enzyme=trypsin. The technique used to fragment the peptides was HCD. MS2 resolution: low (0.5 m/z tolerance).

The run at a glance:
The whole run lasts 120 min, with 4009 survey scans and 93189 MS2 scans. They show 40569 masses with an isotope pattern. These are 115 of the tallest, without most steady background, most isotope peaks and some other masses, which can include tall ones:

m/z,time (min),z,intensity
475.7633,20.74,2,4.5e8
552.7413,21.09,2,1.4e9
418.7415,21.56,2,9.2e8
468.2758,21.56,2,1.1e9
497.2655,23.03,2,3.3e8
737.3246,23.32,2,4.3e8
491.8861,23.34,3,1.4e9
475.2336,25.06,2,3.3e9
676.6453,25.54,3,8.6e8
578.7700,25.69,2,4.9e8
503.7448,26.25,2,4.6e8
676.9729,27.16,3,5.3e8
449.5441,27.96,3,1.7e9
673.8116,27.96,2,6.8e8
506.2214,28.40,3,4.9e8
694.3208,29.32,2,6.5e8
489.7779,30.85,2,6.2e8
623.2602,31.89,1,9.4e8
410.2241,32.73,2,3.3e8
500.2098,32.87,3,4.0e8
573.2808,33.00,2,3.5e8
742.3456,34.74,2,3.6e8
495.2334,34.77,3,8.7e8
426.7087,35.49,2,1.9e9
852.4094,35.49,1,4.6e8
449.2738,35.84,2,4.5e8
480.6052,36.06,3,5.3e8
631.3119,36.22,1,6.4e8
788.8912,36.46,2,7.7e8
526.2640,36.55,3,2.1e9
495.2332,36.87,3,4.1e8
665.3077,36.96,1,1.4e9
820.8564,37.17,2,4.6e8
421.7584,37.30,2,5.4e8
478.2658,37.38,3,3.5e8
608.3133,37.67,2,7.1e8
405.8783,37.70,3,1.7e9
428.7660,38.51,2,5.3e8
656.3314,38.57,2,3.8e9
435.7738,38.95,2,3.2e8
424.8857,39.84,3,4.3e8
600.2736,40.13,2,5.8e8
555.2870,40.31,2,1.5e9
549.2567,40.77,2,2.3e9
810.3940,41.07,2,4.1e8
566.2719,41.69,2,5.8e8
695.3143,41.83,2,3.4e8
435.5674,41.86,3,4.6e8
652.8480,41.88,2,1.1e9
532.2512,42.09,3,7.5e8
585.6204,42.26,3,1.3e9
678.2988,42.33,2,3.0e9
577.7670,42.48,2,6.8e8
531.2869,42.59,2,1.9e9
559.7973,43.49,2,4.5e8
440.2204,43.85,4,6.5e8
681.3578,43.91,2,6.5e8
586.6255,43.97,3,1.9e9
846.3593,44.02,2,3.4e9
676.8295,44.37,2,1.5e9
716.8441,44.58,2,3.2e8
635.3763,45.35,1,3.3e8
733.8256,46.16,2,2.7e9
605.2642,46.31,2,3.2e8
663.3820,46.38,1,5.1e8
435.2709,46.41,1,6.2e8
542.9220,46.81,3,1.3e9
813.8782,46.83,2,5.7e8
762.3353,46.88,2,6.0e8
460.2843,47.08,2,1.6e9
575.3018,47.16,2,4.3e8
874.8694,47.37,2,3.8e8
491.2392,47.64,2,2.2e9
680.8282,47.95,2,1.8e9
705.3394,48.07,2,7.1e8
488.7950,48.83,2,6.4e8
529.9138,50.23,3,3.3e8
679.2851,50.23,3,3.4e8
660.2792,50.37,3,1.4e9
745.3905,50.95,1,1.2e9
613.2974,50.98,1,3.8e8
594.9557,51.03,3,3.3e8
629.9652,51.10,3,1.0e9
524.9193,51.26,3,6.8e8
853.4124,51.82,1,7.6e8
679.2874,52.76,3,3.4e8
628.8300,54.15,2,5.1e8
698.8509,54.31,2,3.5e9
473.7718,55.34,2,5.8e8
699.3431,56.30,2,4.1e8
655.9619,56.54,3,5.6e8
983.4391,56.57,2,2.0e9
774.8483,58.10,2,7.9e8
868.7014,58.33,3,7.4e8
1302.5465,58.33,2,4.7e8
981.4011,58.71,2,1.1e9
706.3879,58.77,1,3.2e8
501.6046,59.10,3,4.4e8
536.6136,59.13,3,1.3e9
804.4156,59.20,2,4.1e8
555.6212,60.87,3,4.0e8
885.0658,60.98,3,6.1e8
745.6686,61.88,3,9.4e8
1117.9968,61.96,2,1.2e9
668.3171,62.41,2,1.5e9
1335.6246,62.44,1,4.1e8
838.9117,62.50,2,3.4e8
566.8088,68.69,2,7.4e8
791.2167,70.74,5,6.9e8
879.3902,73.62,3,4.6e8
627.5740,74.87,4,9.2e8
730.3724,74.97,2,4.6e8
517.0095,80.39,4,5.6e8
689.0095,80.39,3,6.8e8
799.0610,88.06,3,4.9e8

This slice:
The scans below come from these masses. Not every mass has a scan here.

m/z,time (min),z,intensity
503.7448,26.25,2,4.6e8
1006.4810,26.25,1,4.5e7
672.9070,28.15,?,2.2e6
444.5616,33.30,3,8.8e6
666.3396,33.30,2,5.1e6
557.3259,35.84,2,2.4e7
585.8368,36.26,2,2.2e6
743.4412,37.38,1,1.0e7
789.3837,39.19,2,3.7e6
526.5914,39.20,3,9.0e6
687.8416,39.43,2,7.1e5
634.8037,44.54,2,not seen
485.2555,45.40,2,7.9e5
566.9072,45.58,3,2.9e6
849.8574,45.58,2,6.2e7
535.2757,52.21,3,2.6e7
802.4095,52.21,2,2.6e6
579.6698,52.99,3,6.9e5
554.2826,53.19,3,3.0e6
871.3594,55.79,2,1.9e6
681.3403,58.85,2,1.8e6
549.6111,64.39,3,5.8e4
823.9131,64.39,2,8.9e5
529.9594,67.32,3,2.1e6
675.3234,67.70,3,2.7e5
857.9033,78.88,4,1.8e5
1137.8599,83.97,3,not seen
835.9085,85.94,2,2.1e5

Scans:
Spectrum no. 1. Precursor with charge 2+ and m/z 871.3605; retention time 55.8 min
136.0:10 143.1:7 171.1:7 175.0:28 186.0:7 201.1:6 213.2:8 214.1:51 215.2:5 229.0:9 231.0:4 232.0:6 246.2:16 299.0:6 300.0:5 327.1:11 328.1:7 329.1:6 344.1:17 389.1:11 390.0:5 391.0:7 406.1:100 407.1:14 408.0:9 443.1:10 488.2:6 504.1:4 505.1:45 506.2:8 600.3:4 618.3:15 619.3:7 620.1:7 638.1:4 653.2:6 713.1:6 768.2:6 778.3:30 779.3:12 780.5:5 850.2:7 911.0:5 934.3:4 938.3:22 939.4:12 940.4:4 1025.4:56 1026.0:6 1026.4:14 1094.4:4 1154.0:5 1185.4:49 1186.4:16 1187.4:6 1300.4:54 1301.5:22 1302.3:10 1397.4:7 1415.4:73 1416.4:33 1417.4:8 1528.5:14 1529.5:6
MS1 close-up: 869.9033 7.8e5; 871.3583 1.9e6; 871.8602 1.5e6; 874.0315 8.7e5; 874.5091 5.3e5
Potential peptides:
- [+43.0058]-AVLDDC[+57.0215]SC[+57.0215]C[+57.0215]LVC[+57.0215]AR 80%
Matched peaks: 175.0 = y1 | 186.0 = a2 | 214.1 = b2 | 229.0 = y2-17 | 246.2 = y2 | 299.0 = a3 | 327.1 = b3 | 389.1 = y3-17 | 406.1 = y3 | 407.1 = y3 iso1 | 488.2 = y4-17 | 505.1 = y4 | 506.2 = y4 iso1 | 600.3 = y5-18 | 618.3 = y5 | 619.3 = y5 iso1 | 778.3 = y6 | 779.3 = y6 iso1 | 938.3 = y7 | 939.4 = y7 iso1 | 1025.4 = y8 | 1185.4 = y9 | 1186.4 = y9 iso1 | 1300.4 = y10 | 1301.5 = y10 iso1 | 1397.4 = y11-18 | 1415.4 = y11 | 1416.4 = y11 iso1 | 1528.5 = y12 | 1529.5 = y12 iso1

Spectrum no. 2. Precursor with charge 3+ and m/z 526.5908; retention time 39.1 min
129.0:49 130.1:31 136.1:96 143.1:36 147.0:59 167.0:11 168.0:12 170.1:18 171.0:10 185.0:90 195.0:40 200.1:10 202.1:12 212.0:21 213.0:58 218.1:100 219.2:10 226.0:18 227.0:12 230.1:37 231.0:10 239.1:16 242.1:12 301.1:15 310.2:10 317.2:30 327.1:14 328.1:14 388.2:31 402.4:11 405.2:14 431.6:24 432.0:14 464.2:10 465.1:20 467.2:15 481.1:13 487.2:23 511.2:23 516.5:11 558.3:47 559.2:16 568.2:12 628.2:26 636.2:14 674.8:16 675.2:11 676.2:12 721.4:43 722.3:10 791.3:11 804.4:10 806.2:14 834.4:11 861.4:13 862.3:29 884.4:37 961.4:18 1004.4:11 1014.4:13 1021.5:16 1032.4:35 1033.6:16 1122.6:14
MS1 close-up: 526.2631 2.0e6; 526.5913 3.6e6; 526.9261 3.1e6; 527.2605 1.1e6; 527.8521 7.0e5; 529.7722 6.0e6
Potential peptides:
- DDPQTHYYAVAVAK 99%
Matched peaks: 129.0 = y1-18 | 136.1 = Imm-Y | 147.0 = y1 | 200.1 = y2-18 | 213.0 = b2-18 | 218.1 = y2 | 310.2 = b3-18 | 317.2 = y3 | 328.1 = b3 | 388.2 = y4 | 487.2 = y5 | 511.2 = y9^2 or b8^2 | 558.3 = y6 | 559.2 = y6 iso1 | 674.8 = y12^2 | 676.2 = b6-18 | 721.4 = y7 | 722.3 = y7 iso1 | 884.4 = y8 | 1004.4 = y9-17 | 1021.5 = y9 | 1122.6 = y10

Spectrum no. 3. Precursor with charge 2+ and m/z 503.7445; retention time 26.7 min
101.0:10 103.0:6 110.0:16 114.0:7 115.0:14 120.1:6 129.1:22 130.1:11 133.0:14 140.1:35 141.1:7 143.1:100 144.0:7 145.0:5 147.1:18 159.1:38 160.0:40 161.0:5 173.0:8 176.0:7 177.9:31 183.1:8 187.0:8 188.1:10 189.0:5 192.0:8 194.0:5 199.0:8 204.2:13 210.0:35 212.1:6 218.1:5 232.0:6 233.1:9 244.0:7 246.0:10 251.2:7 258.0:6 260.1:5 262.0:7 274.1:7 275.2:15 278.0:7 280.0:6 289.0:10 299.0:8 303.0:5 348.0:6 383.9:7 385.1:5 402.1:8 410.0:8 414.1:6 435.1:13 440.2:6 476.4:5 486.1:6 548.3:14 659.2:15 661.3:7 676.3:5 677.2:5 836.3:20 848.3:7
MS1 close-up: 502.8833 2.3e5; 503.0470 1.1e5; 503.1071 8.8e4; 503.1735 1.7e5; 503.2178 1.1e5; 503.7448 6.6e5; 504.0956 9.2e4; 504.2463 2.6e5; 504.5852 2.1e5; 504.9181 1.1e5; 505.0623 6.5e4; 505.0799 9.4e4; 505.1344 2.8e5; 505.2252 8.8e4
Potential peptides:
- [+43.0058]-DSVNISNSK 85%
Matched peaks: 129.1 = y1-18 | 147.1 = y1 | 159.1 = b1 | 246.0 = b2 | 435.1 = y4 | 548.3 = y5 | 659.2 = b6 | 848.3 = y8

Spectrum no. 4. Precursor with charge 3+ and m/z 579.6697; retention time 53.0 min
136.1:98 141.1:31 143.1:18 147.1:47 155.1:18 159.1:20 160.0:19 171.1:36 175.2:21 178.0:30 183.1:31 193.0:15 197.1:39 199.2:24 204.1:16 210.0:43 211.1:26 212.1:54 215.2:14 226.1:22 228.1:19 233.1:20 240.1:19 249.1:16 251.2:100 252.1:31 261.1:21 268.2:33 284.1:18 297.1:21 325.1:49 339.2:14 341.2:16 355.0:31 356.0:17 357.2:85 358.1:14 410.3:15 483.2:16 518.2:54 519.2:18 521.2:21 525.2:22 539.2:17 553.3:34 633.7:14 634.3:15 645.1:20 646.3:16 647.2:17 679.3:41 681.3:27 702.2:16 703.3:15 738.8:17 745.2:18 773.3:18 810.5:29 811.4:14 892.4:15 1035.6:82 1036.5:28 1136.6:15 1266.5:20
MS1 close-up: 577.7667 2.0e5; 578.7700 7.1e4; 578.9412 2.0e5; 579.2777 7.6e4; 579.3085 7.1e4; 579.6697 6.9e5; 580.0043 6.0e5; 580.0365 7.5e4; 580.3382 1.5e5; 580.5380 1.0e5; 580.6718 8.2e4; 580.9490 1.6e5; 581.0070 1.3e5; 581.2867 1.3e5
Potential peptides:
- YPGGLLTPQEKPVPLK 99%
Matched peaks: 136.1 = Imm-Y | 147.1 = y1 | 233.1 = a2 | 261.1 = b2 | 339.2 = y3-18 | 341.2 = y6^2 | 357.2 = y3 | 358.1 = y3 iso1 | 518.2 = y9^2 | 553.3 = y5 | 681.3 = y6 | 738.8 = y14^2 | 810.5 = y7 | 811.4 = y7 iso1 | 1035.6 = y9 | 1036.5 = y9 iso1 | 1136.6 = y10

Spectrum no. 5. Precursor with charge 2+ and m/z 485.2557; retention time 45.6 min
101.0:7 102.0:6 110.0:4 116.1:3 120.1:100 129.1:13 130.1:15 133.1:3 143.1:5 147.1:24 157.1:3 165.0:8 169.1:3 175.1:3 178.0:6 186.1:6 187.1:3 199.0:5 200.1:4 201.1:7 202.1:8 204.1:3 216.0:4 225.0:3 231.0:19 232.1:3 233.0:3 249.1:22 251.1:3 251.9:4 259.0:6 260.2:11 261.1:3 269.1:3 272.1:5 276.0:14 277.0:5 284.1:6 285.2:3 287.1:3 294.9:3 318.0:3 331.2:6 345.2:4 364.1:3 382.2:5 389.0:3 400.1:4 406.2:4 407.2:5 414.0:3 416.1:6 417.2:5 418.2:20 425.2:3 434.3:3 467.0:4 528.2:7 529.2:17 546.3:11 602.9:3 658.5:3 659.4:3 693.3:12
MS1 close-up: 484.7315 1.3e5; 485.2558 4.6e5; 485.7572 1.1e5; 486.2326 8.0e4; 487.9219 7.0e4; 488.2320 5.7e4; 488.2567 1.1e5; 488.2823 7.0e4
Potential peptides:
- EFFQSAIK 99%
Matched peaks: 120.1 = Imm-F | 129.1 = y1-18 | 130.1 = y1-17 | 147.1 = y1 | 249.1 = a2 | 259.0 = b2-18 | 260.2 = y2 | 331.2 = y3 | 406.2 = b3-18 | 418.2 = y4 | 529.2 = y5-17 | 546.3 = y5 | 693.3 = y6 or b6-17

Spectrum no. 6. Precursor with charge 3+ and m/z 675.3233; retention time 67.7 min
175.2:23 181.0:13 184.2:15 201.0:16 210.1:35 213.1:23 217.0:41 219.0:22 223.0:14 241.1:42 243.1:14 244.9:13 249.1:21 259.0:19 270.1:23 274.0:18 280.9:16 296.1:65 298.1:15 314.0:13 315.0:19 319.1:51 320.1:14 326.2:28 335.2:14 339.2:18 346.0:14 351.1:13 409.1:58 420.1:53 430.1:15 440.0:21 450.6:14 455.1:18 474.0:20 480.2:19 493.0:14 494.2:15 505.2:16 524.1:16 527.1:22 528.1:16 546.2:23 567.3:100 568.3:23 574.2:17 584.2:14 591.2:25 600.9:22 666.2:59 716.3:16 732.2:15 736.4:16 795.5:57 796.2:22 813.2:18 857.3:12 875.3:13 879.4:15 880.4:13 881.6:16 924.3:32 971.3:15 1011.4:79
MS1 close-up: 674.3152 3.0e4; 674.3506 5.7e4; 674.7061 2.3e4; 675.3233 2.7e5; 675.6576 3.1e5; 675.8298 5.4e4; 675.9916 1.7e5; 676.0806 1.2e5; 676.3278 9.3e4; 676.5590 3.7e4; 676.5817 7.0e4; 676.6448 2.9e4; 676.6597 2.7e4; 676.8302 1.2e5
Potential peptides:
- SAHIPC[+57.0215]FSLSEEVFTGSR 99%
Matched peaks: 175.2 = y1 | 296.1 = b3 | 319.1 = y3 | 409.1 = b4 | 420.1 = y4 | 450.6 = b8^2 | 567.3 = y5 | 568.3 = y5 iso1 | 666.2 = b6 or y6 | 795.5 = y7 | 924.3 = y8 | 1011.4 = y9

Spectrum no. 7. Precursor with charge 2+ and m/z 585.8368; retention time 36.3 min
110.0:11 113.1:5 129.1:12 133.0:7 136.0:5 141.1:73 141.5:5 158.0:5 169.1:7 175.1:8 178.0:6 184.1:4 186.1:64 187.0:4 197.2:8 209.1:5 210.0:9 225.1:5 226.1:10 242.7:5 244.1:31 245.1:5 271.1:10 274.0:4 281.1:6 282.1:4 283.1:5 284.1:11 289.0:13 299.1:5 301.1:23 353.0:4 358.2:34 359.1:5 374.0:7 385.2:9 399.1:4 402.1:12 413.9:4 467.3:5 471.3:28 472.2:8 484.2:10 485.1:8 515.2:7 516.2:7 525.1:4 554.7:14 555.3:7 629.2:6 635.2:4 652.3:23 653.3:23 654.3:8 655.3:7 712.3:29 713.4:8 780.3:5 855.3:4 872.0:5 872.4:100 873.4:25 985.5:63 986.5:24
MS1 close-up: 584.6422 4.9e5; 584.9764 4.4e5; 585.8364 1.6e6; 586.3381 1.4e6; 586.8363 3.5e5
Potential peptides:
- [+57.0215]-KLC[+57.0215]GAILGGPK 75%
- K[+57.0215]LC[+57.0215]GAILGGPK 15%
The doubt is over which residue is modified.
Matched peaks under the best match: 129.1 = y1-18 | 158.0 = a1 | 186.1 = b1 | 226.1 = y2-18 | 244.1 = y2 | 271.1 = a2 | 281.1 = b2-18 | 283.1 = y3-18 | 284.1 = y3-17 | 299.1 = b2 | 301.1 = y3 | 358.2 = y4 | 359.1 = y4 iso1 | 471.3 = y5 | 472.2 = y5 iso1 | 516.2 = b4 | 712.3 = y8 | 713.4 = y8 iso1 | 855.3 = y9-17 | 872.4 = y9 | 873.4 = y9 iso1 | 985.5 = y10 | 986.5 = y10 iso1

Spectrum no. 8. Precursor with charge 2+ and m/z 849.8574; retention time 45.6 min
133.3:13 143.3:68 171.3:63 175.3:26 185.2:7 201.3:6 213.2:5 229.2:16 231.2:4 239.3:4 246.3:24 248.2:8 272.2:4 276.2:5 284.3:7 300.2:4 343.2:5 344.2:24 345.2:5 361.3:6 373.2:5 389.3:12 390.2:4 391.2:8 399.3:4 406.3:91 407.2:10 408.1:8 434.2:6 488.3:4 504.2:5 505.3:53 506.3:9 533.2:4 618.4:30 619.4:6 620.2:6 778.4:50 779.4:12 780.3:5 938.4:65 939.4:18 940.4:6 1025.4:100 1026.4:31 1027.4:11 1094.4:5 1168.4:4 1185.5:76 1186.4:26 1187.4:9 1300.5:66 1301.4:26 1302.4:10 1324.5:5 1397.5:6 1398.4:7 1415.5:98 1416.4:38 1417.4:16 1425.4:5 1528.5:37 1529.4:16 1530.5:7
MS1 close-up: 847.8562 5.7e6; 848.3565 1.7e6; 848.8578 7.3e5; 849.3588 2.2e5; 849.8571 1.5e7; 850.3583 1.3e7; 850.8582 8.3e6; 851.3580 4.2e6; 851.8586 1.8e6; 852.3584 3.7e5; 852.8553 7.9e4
Potential peptides:
- AVLDDC[+57.0215]SC[+57.0215]C[+57.0215]LVC[+57.0215]AR 99%
Matched peaks: 143.3 = a2 | 171.3 = b2 | 175.3 = y1 | 229.2 = y2-17 | 246.3 = y2 | 284.3 = b3 | 389.3 = y3-17 | 390.2 = y3-17 iso1 | 399.3 = b4 | 406.3 = y3 | 407.2 = y3 iso1 | 488.3 = y4-17 | 504.2 = y8-18^2 | 505.3 = y4 | 506.3 = y4 iso1 | 618.4 = y5 | 619.4 = y5 iso1 | 778.4 = y6 | 779.4 = y6 iso1 | 938.4 = y7 | 939.4 = y7 iso1 | 1025.4 = y8 | 1026.4 = y8 iso1 | 1168.4 = y9-17 | 1185.5 = y9 | 1186.4 = y9 iso1 | 1300.5 = y10 | 1301.4 = y10 iso1 | 1397.5 = y11-18 | 1415.5 = y11 | 1416.4 = y11 iso1 | 1528.5 = y12 | 1529.4 = y12 iso1

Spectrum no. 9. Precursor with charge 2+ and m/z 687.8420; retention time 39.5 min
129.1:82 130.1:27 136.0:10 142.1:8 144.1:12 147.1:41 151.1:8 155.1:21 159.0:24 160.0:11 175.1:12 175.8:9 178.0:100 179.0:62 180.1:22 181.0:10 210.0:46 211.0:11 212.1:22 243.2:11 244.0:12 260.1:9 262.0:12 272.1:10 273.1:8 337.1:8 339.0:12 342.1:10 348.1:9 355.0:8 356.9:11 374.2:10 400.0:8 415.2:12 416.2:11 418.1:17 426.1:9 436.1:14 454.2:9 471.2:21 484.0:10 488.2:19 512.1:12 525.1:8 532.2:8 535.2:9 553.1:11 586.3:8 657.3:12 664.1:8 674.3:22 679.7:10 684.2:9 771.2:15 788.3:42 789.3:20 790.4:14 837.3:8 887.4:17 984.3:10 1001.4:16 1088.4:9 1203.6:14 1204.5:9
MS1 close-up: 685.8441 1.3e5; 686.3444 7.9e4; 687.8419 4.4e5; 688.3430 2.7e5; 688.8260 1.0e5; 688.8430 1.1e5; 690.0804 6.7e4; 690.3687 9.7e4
Potential peptides:
- [+43.0058]-KDSNVNWNNLK 85%
Matched peaks: 129.1 = y1-18 | 144.1 = a1 | 147.1 = y1 | 159.0 = Imm-W | 243.2 = y2-17 | 260.1 = y2 | 374.2 = b3 or y3 | 471.2 = y4-17 or b4-17 | 488.2 = b4 or y4 | 657.3 = y5-17 | 674.3 = y5 | 684.2 = b6-17 | 788.3 = y6 | 789.3 = y6 iso1 | 887.4 = b7 or y7 | 1001.4 = b8 or y8 | 1088.4 = y9 | 1203.6 = y10 | 1204.5 = y10 iso1

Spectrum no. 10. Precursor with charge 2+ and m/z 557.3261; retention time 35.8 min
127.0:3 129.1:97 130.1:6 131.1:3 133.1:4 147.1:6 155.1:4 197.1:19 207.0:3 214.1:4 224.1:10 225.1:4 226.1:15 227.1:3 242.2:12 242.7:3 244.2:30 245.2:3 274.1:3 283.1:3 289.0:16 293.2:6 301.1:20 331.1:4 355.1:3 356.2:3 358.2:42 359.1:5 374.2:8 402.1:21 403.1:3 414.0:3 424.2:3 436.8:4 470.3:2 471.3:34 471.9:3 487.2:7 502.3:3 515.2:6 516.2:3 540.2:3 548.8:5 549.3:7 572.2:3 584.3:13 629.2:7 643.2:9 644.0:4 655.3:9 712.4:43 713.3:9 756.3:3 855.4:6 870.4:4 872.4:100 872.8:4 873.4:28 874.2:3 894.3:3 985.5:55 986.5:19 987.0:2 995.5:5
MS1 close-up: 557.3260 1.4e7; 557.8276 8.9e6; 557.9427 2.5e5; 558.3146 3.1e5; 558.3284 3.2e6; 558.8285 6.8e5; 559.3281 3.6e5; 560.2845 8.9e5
Potential peptides:
- KLC[+57.0215]GAILGGPK 99%
Matched peaks: 129.1 = y1-18 | 147.1 = y1 | 214.1 = a2 | 224.1 = b2-18 | 226.1 = y2-18 | 242.2 = b2 | 244.2 = y2 | 283.1 = y3-18 | 301.1 = y3 | 358.2 = y4 | 359.1 = y4 iso1 | 374.2 = a3 | 402.1 = b3 | 403.1 = b3 iso1 | 436.8 = y9^2 | 471.3 = y5 | 502.3 = a5 | 584.3 = y6 | 643.2 = b6 | 655.3 = y7 | 712.4 = y8 | 713.3 = y8 iso1 | 756.3 = b7 | 855.4 = y9-17 | 870.4 = b9 | 872.4 = y9 | 985.5 = y10 | 986.5 = y10 iso1

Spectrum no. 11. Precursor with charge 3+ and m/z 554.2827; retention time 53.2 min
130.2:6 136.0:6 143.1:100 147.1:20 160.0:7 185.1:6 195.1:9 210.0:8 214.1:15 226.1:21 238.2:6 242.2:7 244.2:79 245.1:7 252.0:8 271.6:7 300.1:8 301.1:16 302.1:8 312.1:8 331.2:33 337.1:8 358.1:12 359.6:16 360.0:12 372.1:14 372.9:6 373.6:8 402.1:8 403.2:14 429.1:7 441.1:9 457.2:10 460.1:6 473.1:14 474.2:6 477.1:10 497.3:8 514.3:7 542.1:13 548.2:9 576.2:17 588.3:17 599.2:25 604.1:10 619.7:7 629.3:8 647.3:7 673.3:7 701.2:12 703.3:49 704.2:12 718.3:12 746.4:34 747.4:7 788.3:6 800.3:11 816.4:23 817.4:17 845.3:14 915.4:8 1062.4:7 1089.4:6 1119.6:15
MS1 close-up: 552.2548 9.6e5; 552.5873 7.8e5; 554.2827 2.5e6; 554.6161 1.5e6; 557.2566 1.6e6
Potential peptides:
- [+57.0215]-IAYHGFVLDDAASPK 55%
- IAYH[+57.0215]GFVLDDAASPK 15%
The doubt is over which residue is modified.
Matched peaks under the best match: 136.0 = Imm-Y | 143.1 = a1 | 147.1 = y1 | 214.1 = a2 | 226.1 = y2-18 | 242.2 = b2 | 244.2 = y2 | 271.6 = b4^2 | 300.1 = b5^2 | 331.2 = y3 | 373.6 = b6^2 | 402.1 = y4 | 473.1 = y5 | 474.2 = y5 iso1 | 514.3 = a4 | 548.2 = precursor-18^3 | 588.3 = y6 | 599.2 = b5 | 703.3 = y7 | 704.2 = y7 iso1 | 746.4 = b6 | 747.4 = b6 iso1 | 816.4 = y8 | 845.3 = b7 | 915.4 = y9 | 1119.6 = y11

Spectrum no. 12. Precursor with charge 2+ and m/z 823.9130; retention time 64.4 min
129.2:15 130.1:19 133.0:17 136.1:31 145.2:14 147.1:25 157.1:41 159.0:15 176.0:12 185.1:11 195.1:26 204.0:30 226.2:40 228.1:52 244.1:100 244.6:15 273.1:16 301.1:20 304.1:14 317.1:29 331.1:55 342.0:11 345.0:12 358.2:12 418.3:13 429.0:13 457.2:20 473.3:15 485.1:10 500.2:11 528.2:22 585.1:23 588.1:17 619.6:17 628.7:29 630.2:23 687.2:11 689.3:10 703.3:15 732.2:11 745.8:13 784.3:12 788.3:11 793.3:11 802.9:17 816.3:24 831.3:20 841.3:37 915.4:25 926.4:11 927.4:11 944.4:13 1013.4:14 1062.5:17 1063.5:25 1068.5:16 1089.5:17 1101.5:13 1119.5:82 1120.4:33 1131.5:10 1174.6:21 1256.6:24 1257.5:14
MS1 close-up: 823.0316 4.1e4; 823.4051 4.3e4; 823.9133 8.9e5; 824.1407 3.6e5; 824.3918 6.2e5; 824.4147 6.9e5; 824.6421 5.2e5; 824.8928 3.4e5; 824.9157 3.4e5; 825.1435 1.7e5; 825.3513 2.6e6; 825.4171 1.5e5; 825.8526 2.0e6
Potential peptides:
- [+43.0058]-IAYHGFVLDDAASPK 90%
Matched peaks: 130.1 = y1-17 | 136.1 = Imm-Y | 147.1 = y1 | 157.1 = b1 | 226.2 = y2-18 | 228.1 = b2 | 244.1 = y2 | 331.1 = y3 | 473.3 = y5 | 500.2 = a4 | 528.2 = b4 | 585.1 = b5 | 703.3 = y7 | 732.2 = b6 | 816.3 = y8 | 831.3 = b7 | 915.4 = y9 | 926.4 = b8-18 | 944.4 = b8 | 1062.5 = y10 | 1119.5 = y11 | 1120.4 = y11 iso1 | 1174.6 = b10 | 1256.6 = y12 | 1257.5 = y12 iso1

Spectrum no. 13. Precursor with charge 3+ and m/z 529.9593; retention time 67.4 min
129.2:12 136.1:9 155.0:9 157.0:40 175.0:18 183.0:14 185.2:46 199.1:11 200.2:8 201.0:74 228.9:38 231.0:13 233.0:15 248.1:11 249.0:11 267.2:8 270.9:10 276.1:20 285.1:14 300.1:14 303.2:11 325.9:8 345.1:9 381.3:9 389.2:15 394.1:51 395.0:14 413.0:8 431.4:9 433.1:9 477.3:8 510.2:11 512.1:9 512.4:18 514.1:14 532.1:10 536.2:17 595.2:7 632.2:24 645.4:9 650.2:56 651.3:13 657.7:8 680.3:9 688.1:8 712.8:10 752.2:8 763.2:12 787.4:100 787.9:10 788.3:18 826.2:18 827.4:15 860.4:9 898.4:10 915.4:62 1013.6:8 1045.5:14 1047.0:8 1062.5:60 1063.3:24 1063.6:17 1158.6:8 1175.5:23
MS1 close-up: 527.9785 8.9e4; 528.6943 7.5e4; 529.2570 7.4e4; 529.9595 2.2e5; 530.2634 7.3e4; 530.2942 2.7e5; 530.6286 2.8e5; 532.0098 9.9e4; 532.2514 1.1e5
Potential peptides:
- VEALIFQHNFLTR 99%
Matched peaks: 157.0 = y1-18 | 175.0 = y1 | 201.0 = a2 | 228.9 = b2 | 276.1 = y2 | 300.1 = b3 | 325.9 = y5^2 | 389.2 = y3 | 394.1 = y6^2 | 413.0 = b4 | 536.2 = y4 | 650.2 = y5 | 651.3 = y5 iso1 | 680.3 = y11^2 | 787.4 = y6 | 898.4 = y7-17 | 915.4 = y7 | 1062.5 = y8 | 1175.5 = y9

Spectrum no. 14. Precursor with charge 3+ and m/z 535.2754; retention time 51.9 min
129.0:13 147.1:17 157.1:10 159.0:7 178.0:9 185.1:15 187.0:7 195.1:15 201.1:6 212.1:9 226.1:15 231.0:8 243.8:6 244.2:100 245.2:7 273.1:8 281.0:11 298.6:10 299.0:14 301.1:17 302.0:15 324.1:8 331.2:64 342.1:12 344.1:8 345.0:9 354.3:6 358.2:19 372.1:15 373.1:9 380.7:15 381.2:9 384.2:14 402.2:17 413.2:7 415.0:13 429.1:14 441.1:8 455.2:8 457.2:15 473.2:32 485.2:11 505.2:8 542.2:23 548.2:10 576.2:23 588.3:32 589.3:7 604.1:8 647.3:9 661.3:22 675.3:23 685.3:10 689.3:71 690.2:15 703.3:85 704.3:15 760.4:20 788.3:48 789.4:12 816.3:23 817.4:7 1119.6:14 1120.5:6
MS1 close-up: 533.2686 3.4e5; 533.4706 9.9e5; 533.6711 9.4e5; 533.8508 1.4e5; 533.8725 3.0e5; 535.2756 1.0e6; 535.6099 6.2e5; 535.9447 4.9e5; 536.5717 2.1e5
Relative to scan 12, the neutral mass is about 43.01 Da lighter. Shared peaks include that scan's y1, y2, y3, y5, y7, y8 and y11. Shifted by that mass: scan 12's b2 to 185.1, b4 to 485.2, b5 to 542.2, b6 to 689.3, b7 to 788.3.
Potential peptides:
- IAYHGFVLDDAASPK 99%
Matched peaks: 129.0 = y1-18 | 147.1 = y1 | 157.1 = a2 | 185.1 = b2 | 226.1 = y2-18 | 244.2 = y2 | 331.2 = y3 | 384.2 = y4-18 | 402.2 = y4 | 455.2 = y5-18 | 473.2 = y5 | 485.2 = b4 | 542.2 = b5 | 588.3 = y6 | 589.3 = y6 iso1 | 661.3 = a6 | 685.3 = y7-18 | 689.3 = b6 | 690.2 = b6 iso1 | 703.3 = y7 | 704.3 = y7 iso1 | 788.3 = b7 | 789.4 = b7 iso1 | 816.3 = y8 | 817.4 = y8 iso1 | 1119.6 = y11 | 1120.5 = y11 iso1

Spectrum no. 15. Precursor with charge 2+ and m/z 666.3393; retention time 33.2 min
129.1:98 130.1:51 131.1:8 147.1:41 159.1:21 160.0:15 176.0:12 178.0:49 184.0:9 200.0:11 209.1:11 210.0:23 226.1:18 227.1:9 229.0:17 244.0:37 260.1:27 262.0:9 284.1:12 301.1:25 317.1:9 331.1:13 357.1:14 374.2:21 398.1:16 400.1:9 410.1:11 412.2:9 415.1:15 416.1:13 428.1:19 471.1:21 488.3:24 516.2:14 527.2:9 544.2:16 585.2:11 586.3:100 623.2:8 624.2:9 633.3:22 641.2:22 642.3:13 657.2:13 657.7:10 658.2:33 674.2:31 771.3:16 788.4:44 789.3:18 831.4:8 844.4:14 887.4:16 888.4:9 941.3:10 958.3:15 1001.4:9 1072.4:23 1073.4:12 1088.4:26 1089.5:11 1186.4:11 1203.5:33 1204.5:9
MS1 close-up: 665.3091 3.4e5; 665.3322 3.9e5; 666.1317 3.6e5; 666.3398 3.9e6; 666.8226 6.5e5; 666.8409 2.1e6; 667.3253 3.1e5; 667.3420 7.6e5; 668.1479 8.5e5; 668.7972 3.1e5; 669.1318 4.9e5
Against scan 9, the neutral mass is about 43.01 Da lighter. Shared peaks include scan 9's y1, y2, y5, y6, y9 and y10.
Potential peptides:
- KDSNVNWNNLK 99%
Matched peaks: 129.1 = y1-18 | 147.1 = y1 | 159.1 = Imm-W | 226.1 = b2-18 | 244.0 = b2 | 260.1 = y2 | 331.1 = b3 | 357.1 = y3-17 | 374.2 = y3 | 428.1 = b4-17 | 488.3 = y4 | 516.2 = a5 | 527.2 = b5-17 | 544.2 = b5 | 641.2 = b6-17 | 658.2 = b6 | 674.2 = y5 | 771.3 = y6-17 | 788.4 = y6 | 789.3 = y6 iso1 | 844.4 = b7 | 887.4 = y7 | 888.4 = y7 iso1 | 941.3 = b8-17 | 958.3 = b8 | 1001.4 = y8 | 1072.4 = b9 | 1073.4 = b9 iso1 | 1088.4 = y9 | 1089.5 = y9 iso1 | 1186.4 = y10-17 | 1203.5 = y10 | 1204.5 = y10 iso1

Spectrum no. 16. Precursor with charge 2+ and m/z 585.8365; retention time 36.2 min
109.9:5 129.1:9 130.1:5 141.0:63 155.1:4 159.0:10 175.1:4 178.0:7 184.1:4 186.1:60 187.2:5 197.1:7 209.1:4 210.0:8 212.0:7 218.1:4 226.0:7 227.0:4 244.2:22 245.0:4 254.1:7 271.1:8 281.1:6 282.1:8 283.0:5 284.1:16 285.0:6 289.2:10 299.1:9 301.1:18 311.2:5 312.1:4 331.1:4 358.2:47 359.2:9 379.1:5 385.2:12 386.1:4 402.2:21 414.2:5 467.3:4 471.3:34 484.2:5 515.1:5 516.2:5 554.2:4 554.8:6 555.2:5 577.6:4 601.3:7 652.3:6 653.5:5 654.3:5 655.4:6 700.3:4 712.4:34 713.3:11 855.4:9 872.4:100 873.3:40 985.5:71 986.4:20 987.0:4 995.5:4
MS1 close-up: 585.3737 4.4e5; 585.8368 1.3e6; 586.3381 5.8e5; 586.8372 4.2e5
Compared with scan 10, the neutral mass is about 57.02 Da heavier. Recurring here: scan 10's y2, y3, y4, y5, y7, y8, y9 and y10. Shifted by that mass: scan 10's b2 to 299.1, b6 to 700.3.
Potential peptides:
- [+57.0215]-KLC[+57.0215]GAILGGPK 60%
- K[+57.0215]LC[+57.0215]GAILGGPK 30%
The doubt is over which residue is modified.
Matched peaks under the best match: 129.1 = y1-18 | 186.1 = b1 | 226.0 = y2-18 | 244.2 = y2 | 281.1 = b2-18 | 282.1 = b2-17 | 284.1 = y3-17 | 299.1 = b2 | 301.1 = y3 | 358.2 = y4 | 359.2 = y4 iso1 | 471.3 = y5 | 516.2 = b4 | 655.4 = y7 | 700.3 = b6 | 712.4 = y8 | 713.3 = y8 iso1 | 855.4 = y9-17 | 872.4 = y9 | 873.3 = y9 iso1 | 985.5 = y10 | 986.4 = y10 iso1

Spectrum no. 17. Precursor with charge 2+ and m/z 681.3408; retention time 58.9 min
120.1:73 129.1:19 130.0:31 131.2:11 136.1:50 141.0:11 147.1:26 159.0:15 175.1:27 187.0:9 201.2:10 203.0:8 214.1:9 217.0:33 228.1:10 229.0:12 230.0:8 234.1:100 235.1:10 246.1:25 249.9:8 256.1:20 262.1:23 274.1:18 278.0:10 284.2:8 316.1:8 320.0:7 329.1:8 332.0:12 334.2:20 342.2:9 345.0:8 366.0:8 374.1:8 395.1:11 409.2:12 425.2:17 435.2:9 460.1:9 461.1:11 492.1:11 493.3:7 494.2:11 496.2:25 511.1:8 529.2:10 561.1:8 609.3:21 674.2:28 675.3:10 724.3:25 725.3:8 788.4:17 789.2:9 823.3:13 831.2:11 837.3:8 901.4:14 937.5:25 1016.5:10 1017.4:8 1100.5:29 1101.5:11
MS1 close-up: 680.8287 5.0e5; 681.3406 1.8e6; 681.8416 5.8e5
Potential peptides:
- NFYNVDLSYVK 99%
Matched peaks: 120.1 = Imm-F | 129.1 = y1-18 | 130.0 = y1-17 | 136.1 = Imm-Y | 147.1 = y1 | 228.1 = y2-18 | 234.1 = a2 | 246.1 = y2 | 262.1 = b2 | 409.2 = y3 | 425.2 = b3 | 496.2 = y4 | 511.1 = a4 | 609.3 = y5 | 724.3 = y6 | 725.3 = y6 iso1 | 823.3 = y7 | 937.5 = y8 | 1100.5 = y9 | 1101.5 = y9 iso1

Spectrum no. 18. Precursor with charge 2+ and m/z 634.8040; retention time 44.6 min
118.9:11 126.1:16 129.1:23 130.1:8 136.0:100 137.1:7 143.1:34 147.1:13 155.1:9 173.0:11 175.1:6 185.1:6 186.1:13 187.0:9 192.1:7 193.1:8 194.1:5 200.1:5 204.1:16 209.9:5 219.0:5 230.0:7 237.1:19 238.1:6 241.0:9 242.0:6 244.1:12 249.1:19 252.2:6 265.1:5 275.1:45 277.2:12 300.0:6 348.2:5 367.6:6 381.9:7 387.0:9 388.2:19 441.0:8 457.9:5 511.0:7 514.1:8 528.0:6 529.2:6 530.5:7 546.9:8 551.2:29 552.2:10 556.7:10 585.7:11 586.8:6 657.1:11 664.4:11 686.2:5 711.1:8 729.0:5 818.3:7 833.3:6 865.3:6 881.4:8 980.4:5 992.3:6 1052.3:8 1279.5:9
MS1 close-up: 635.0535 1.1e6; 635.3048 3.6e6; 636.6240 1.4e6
Potential peptides: unknown

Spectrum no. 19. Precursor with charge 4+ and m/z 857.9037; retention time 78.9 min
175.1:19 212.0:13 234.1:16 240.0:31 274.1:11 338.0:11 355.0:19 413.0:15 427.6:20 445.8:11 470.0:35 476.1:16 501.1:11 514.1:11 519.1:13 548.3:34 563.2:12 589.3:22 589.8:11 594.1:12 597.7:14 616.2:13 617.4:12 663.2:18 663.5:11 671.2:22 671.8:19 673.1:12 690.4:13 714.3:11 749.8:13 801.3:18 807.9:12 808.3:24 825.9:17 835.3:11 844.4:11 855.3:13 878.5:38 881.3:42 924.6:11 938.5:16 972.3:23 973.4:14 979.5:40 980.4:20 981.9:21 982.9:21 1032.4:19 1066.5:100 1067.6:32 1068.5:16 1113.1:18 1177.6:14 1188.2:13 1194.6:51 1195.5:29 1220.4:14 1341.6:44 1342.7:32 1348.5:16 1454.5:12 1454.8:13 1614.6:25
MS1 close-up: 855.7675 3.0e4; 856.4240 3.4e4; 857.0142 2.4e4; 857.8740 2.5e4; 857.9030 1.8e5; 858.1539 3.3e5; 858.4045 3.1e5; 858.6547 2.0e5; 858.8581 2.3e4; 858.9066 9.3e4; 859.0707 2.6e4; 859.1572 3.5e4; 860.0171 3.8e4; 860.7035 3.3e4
Potential peptides:
- QQDDFGKAVTDC[+57.0215]TSNFC[+57.0215]LFQSTSKDLLFR 99%
Matched peaks: 175.1 = y1 | 240.0 = b2-17 | 355.0 = b3-17 | 445.8 = b8^2 | 470.0 = b4-17 | 548.3 = y4 | 616.2 = b5-18 | 663.2 = a6 or y5 | 801.3 = b7-18 | 807.9 = y13^2 | 878.5 = y7 | 881.3 = y14^2 | 938.5 = y15^2 | 972.3 = b9-17 | 973.4 = b9-17 iso1 | 979.5 = y8 | 980.4 = y8 iso1 | 981.9 = y16^2 | 1032.4 = y17^2 | 1066.5 = y9 | 1067.6 = y9 iso1 | 1194.6 = y10 | 1195.5 = y10 iso1 | 1220.4 = y20^2 | 1341.6 = y11 | 1342.7 = y11 iso1 | 1348.5 = b12-17 | 1454.8 = y12 | 1614.6 = y13

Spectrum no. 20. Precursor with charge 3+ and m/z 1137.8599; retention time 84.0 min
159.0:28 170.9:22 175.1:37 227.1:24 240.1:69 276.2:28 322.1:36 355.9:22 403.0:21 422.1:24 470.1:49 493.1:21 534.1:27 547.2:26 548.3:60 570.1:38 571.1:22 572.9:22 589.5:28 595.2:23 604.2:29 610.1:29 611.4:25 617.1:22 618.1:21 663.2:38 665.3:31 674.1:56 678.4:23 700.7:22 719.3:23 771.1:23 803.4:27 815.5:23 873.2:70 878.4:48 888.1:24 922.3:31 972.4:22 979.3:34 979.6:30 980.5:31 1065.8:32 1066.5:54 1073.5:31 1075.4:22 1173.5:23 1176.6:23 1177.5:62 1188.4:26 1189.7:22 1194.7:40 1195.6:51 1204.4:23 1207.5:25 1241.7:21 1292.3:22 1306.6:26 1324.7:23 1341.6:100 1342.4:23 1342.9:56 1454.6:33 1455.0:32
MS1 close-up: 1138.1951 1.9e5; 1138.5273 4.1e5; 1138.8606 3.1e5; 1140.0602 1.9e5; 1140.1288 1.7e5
Compared with scan 19, this peptide measures about 17.03 Da lighter. Shared peaks include that scan's y1, y4, y7, y9, y10, y11 and y12.
Potential peptides:
- [-17.0265]-QQDDFGKAVTDC[+57.0215]TSNFC[+57.0215]LFQSTSKDLLFR 99%
Matched peaks: 175.1 = y1 | 240.1 = b2 | 322.1 = y2 | 470.1 = b4 | 548.3 = y4 | 595.2 = b11^2 | 617.1 = b5 | 663.2 = y5 | 674.1 = b6 | 873.2 = b8 | 878.4 = y7 | 972.4 = b9 | 979.3 = b17^2 or y8 | 1066.5 = y9 | 1073.5 = b10 | 1173.5 = b20^2 | 1176.6 = y10-18 | 1188.4 = b11 | 1194.7 = y10 | 1341.6 = y11 | 1454.6 = y12

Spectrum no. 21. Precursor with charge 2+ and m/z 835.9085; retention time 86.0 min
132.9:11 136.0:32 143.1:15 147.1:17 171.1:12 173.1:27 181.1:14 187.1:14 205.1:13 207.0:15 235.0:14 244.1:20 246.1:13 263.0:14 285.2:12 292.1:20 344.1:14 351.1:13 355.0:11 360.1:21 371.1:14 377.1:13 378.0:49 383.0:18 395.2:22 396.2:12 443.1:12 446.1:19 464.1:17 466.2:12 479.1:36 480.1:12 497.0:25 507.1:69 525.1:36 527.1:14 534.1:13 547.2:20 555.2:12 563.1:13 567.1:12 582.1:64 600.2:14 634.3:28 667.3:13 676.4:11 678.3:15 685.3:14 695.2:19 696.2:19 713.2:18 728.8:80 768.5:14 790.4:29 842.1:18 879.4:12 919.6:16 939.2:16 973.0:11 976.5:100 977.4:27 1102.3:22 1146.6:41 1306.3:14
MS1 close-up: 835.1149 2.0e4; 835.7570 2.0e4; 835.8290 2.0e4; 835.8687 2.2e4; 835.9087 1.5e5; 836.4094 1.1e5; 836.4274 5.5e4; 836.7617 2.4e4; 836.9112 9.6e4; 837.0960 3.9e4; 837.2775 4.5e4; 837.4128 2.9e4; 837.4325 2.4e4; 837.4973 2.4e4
Potential peptides:
- C[+39.9949]FSFGIGEGVSTSLVK 70%
Matched peaks: 147.1 = y1 | 246.1 = y2 | 263.0 = a2 | 360.1 = b3-18 | 378.0 = b3 | 446.1 = y4 | 497.0 = a4 | 507.1 = b4-18 | 525.1 = b4 | 547.2 = y5 | 582.1 = b5 | 634.3 = y6 | 695.2 = b6 | 790.4 = y8 | 976.5 = y10 | 977.4 = y10 iso1 | 1146.6 = y12

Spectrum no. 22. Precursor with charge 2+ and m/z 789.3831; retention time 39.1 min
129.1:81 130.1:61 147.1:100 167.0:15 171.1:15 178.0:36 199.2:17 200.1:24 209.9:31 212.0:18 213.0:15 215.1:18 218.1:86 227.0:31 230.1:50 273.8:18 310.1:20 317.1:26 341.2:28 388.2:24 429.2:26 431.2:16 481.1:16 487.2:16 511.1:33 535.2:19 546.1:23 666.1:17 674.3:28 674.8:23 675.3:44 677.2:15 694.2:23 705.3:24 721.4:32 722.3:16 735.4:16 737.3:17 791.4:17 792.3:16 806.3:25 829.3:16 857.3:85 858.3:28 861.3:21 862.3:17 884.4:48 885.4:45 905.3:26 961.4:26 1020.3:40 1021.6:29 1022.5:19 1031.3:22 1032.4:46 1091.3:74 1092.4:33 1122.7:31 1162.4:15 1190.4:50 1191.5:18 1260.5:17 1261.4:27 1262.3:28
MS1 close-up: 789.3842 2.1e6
Same neutral mass as scan 2, at another charge and at about the same time. Recurring here: scan 2's y2, y3, y4, y5, y7, y8, y10 and y12^2.
Potential peptides:
- DDPQTHYYAVAVAK 99%
Matched peaks: 129.1 = y1-18 | 147.1 = y1 | 200.1 = y2-18 | 218.1 = y2 | 310.1 = b3-18 | 317.1 = y3 | 388.2 = y4 | 429.2 = b7^2 | 487.2 = y5 | 511.1 = y9^2 or b8^2 | 666.1 = a6 | 674.3 = y12^2 | 677.2 = b6-17 | 694.2 = b6 | 721.4 = y7 | 722.3 = y7 iso1 | 829.3 = a7 | 857.3 = b7 | 858.3 = b7 iso1 | 884.4 = y8 | 1020.3 = b8 | 1091.3 = b9 | 1092.4 = b9 iso1 | 1122.7 = y10 | 1190.4 = b10 | 1191.5 = b10 iso1 | 1261.4 = b11

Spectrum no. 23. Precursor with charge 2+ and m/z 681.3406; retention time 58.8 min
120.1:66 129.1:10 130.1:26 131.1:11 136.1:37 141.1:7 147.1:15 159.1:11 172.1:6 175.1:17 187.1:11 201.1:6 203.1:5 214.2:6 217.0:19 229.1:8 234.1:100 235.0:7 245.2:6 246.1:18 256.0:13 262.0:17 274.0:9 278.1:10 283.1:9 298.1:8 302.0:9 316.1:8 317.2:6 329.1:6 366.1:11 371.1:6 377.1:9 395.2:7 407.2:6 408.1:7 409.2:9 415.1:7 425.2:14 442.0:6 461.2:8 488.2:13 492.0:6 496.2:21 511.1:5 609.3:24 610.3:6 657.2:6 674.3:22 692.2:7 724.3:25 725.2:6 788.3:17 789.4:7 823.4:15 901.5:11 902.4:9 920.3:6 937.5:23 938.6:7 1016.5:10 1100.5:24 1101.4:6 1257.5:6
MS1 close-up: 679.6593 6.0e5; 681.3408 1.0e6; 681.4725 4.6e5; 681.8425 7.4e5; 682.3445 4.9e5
The same precursor as scan 17 and at about the same time. Recurring here: that scan's y2, y3, y4, y5, y6, y7, y8 and y9.
Potential peptides:
- NFYNVDLSYVK 99%
Matched peaks: 120.1 = Imm-F | 129.1 = y1-18 | 130.1 = y1-17 | 136.1 = Imm-Y | 147.1 = y1 | 229.1 = y2-17 | 234.1 = a2 | 245.2 = b2-17 | 246.1 = y2 | 262.0 = b2 | 407.2 = b3-18 | 408.1 = b3-17 | 409.2 = y3 | 425.2 = b3 | 496.2 = y4 | 511.1 = a4 | 609.3 = y5 | 724.3 = y6 | 823.4 = y7 | 937.5 = y8 | 938.6 = y8 iso1 | 1100.5 = y9 | 1101.4 = y9 iso1

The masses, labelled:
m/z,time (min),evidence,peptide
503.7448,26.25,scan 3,[+43.0058]-DSVNISNSK
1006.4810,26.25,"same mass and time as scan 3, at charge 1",[+43.0058]-DSVNISNSK
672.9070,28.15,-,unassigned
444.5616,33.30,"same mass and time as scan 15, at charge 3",KDSNVNWNNLK
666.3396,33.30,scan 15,KDSNVNWNNLK
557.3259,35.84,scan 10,KLC[+57.0215]GAILGGPK
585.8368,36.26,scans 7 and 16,[+57.0215]-KLC[+57.0215]GAILGGPK (site uncertain)
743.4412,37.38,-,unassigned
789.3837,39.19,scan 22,DDPQTHYYAVAVAK
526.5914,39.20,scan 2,DDPQTHYYAVAVAK
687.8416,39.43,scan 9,[+43.0058]-KDSNVNWNNLK
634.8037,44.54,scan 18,unassigned
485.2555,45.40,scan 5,EFFQSAIK
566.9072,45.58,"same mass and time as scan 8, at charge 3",AVLDDC[+57.0215]SC[+57.0215]C[+57.0215]LVC[+57.0215]AR
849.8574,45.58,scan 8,AVLDDC[+57.0215]SC[+57.0215]C[+57.0215]LVC[+57.0215]AR
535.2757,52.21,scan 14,IAYHGFVLDDAASPK
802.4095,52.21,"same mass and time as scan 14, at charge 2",IAYHGFVLDDAASPK
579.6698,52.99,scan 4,YPGGLLTPQEKPVPLK
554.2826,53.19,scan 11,[+57.0215]-IAYHGFVLDDAASPK (uncertain)
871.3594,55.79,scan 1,[+43.0058]-AVLDDC[+57.0215]SC[+57.0215]C[+57.0215]LVC[+57.0215]AR (uncertain)
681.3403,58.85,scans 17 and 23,NFYNVDLSYVK
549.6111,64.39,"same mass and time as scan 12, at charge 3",[+43.0058]-IAYHGFVLDDAASPK
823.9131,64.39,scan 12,[+43.0058]-IAYHGFVLDDAASPK
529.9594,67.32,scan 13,VEALIFQHNFLTR
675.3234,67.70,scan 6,SAHIPC[+57.0215]FSLSEEVFTGSR
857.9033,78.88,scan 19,QQDDFGKAVTDC[+57.0215]TSNFC[+57.0215]LFQSTSKDLLFR
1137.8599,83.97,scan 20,[-17.0265]-QQDDFGKAVTDC[+57.0215]TSNFC[+57.0215]LFQSTSKDLLFR
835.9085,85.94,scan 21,C[+39.9949]FSFGIGEGVSTSLVK (uncertain)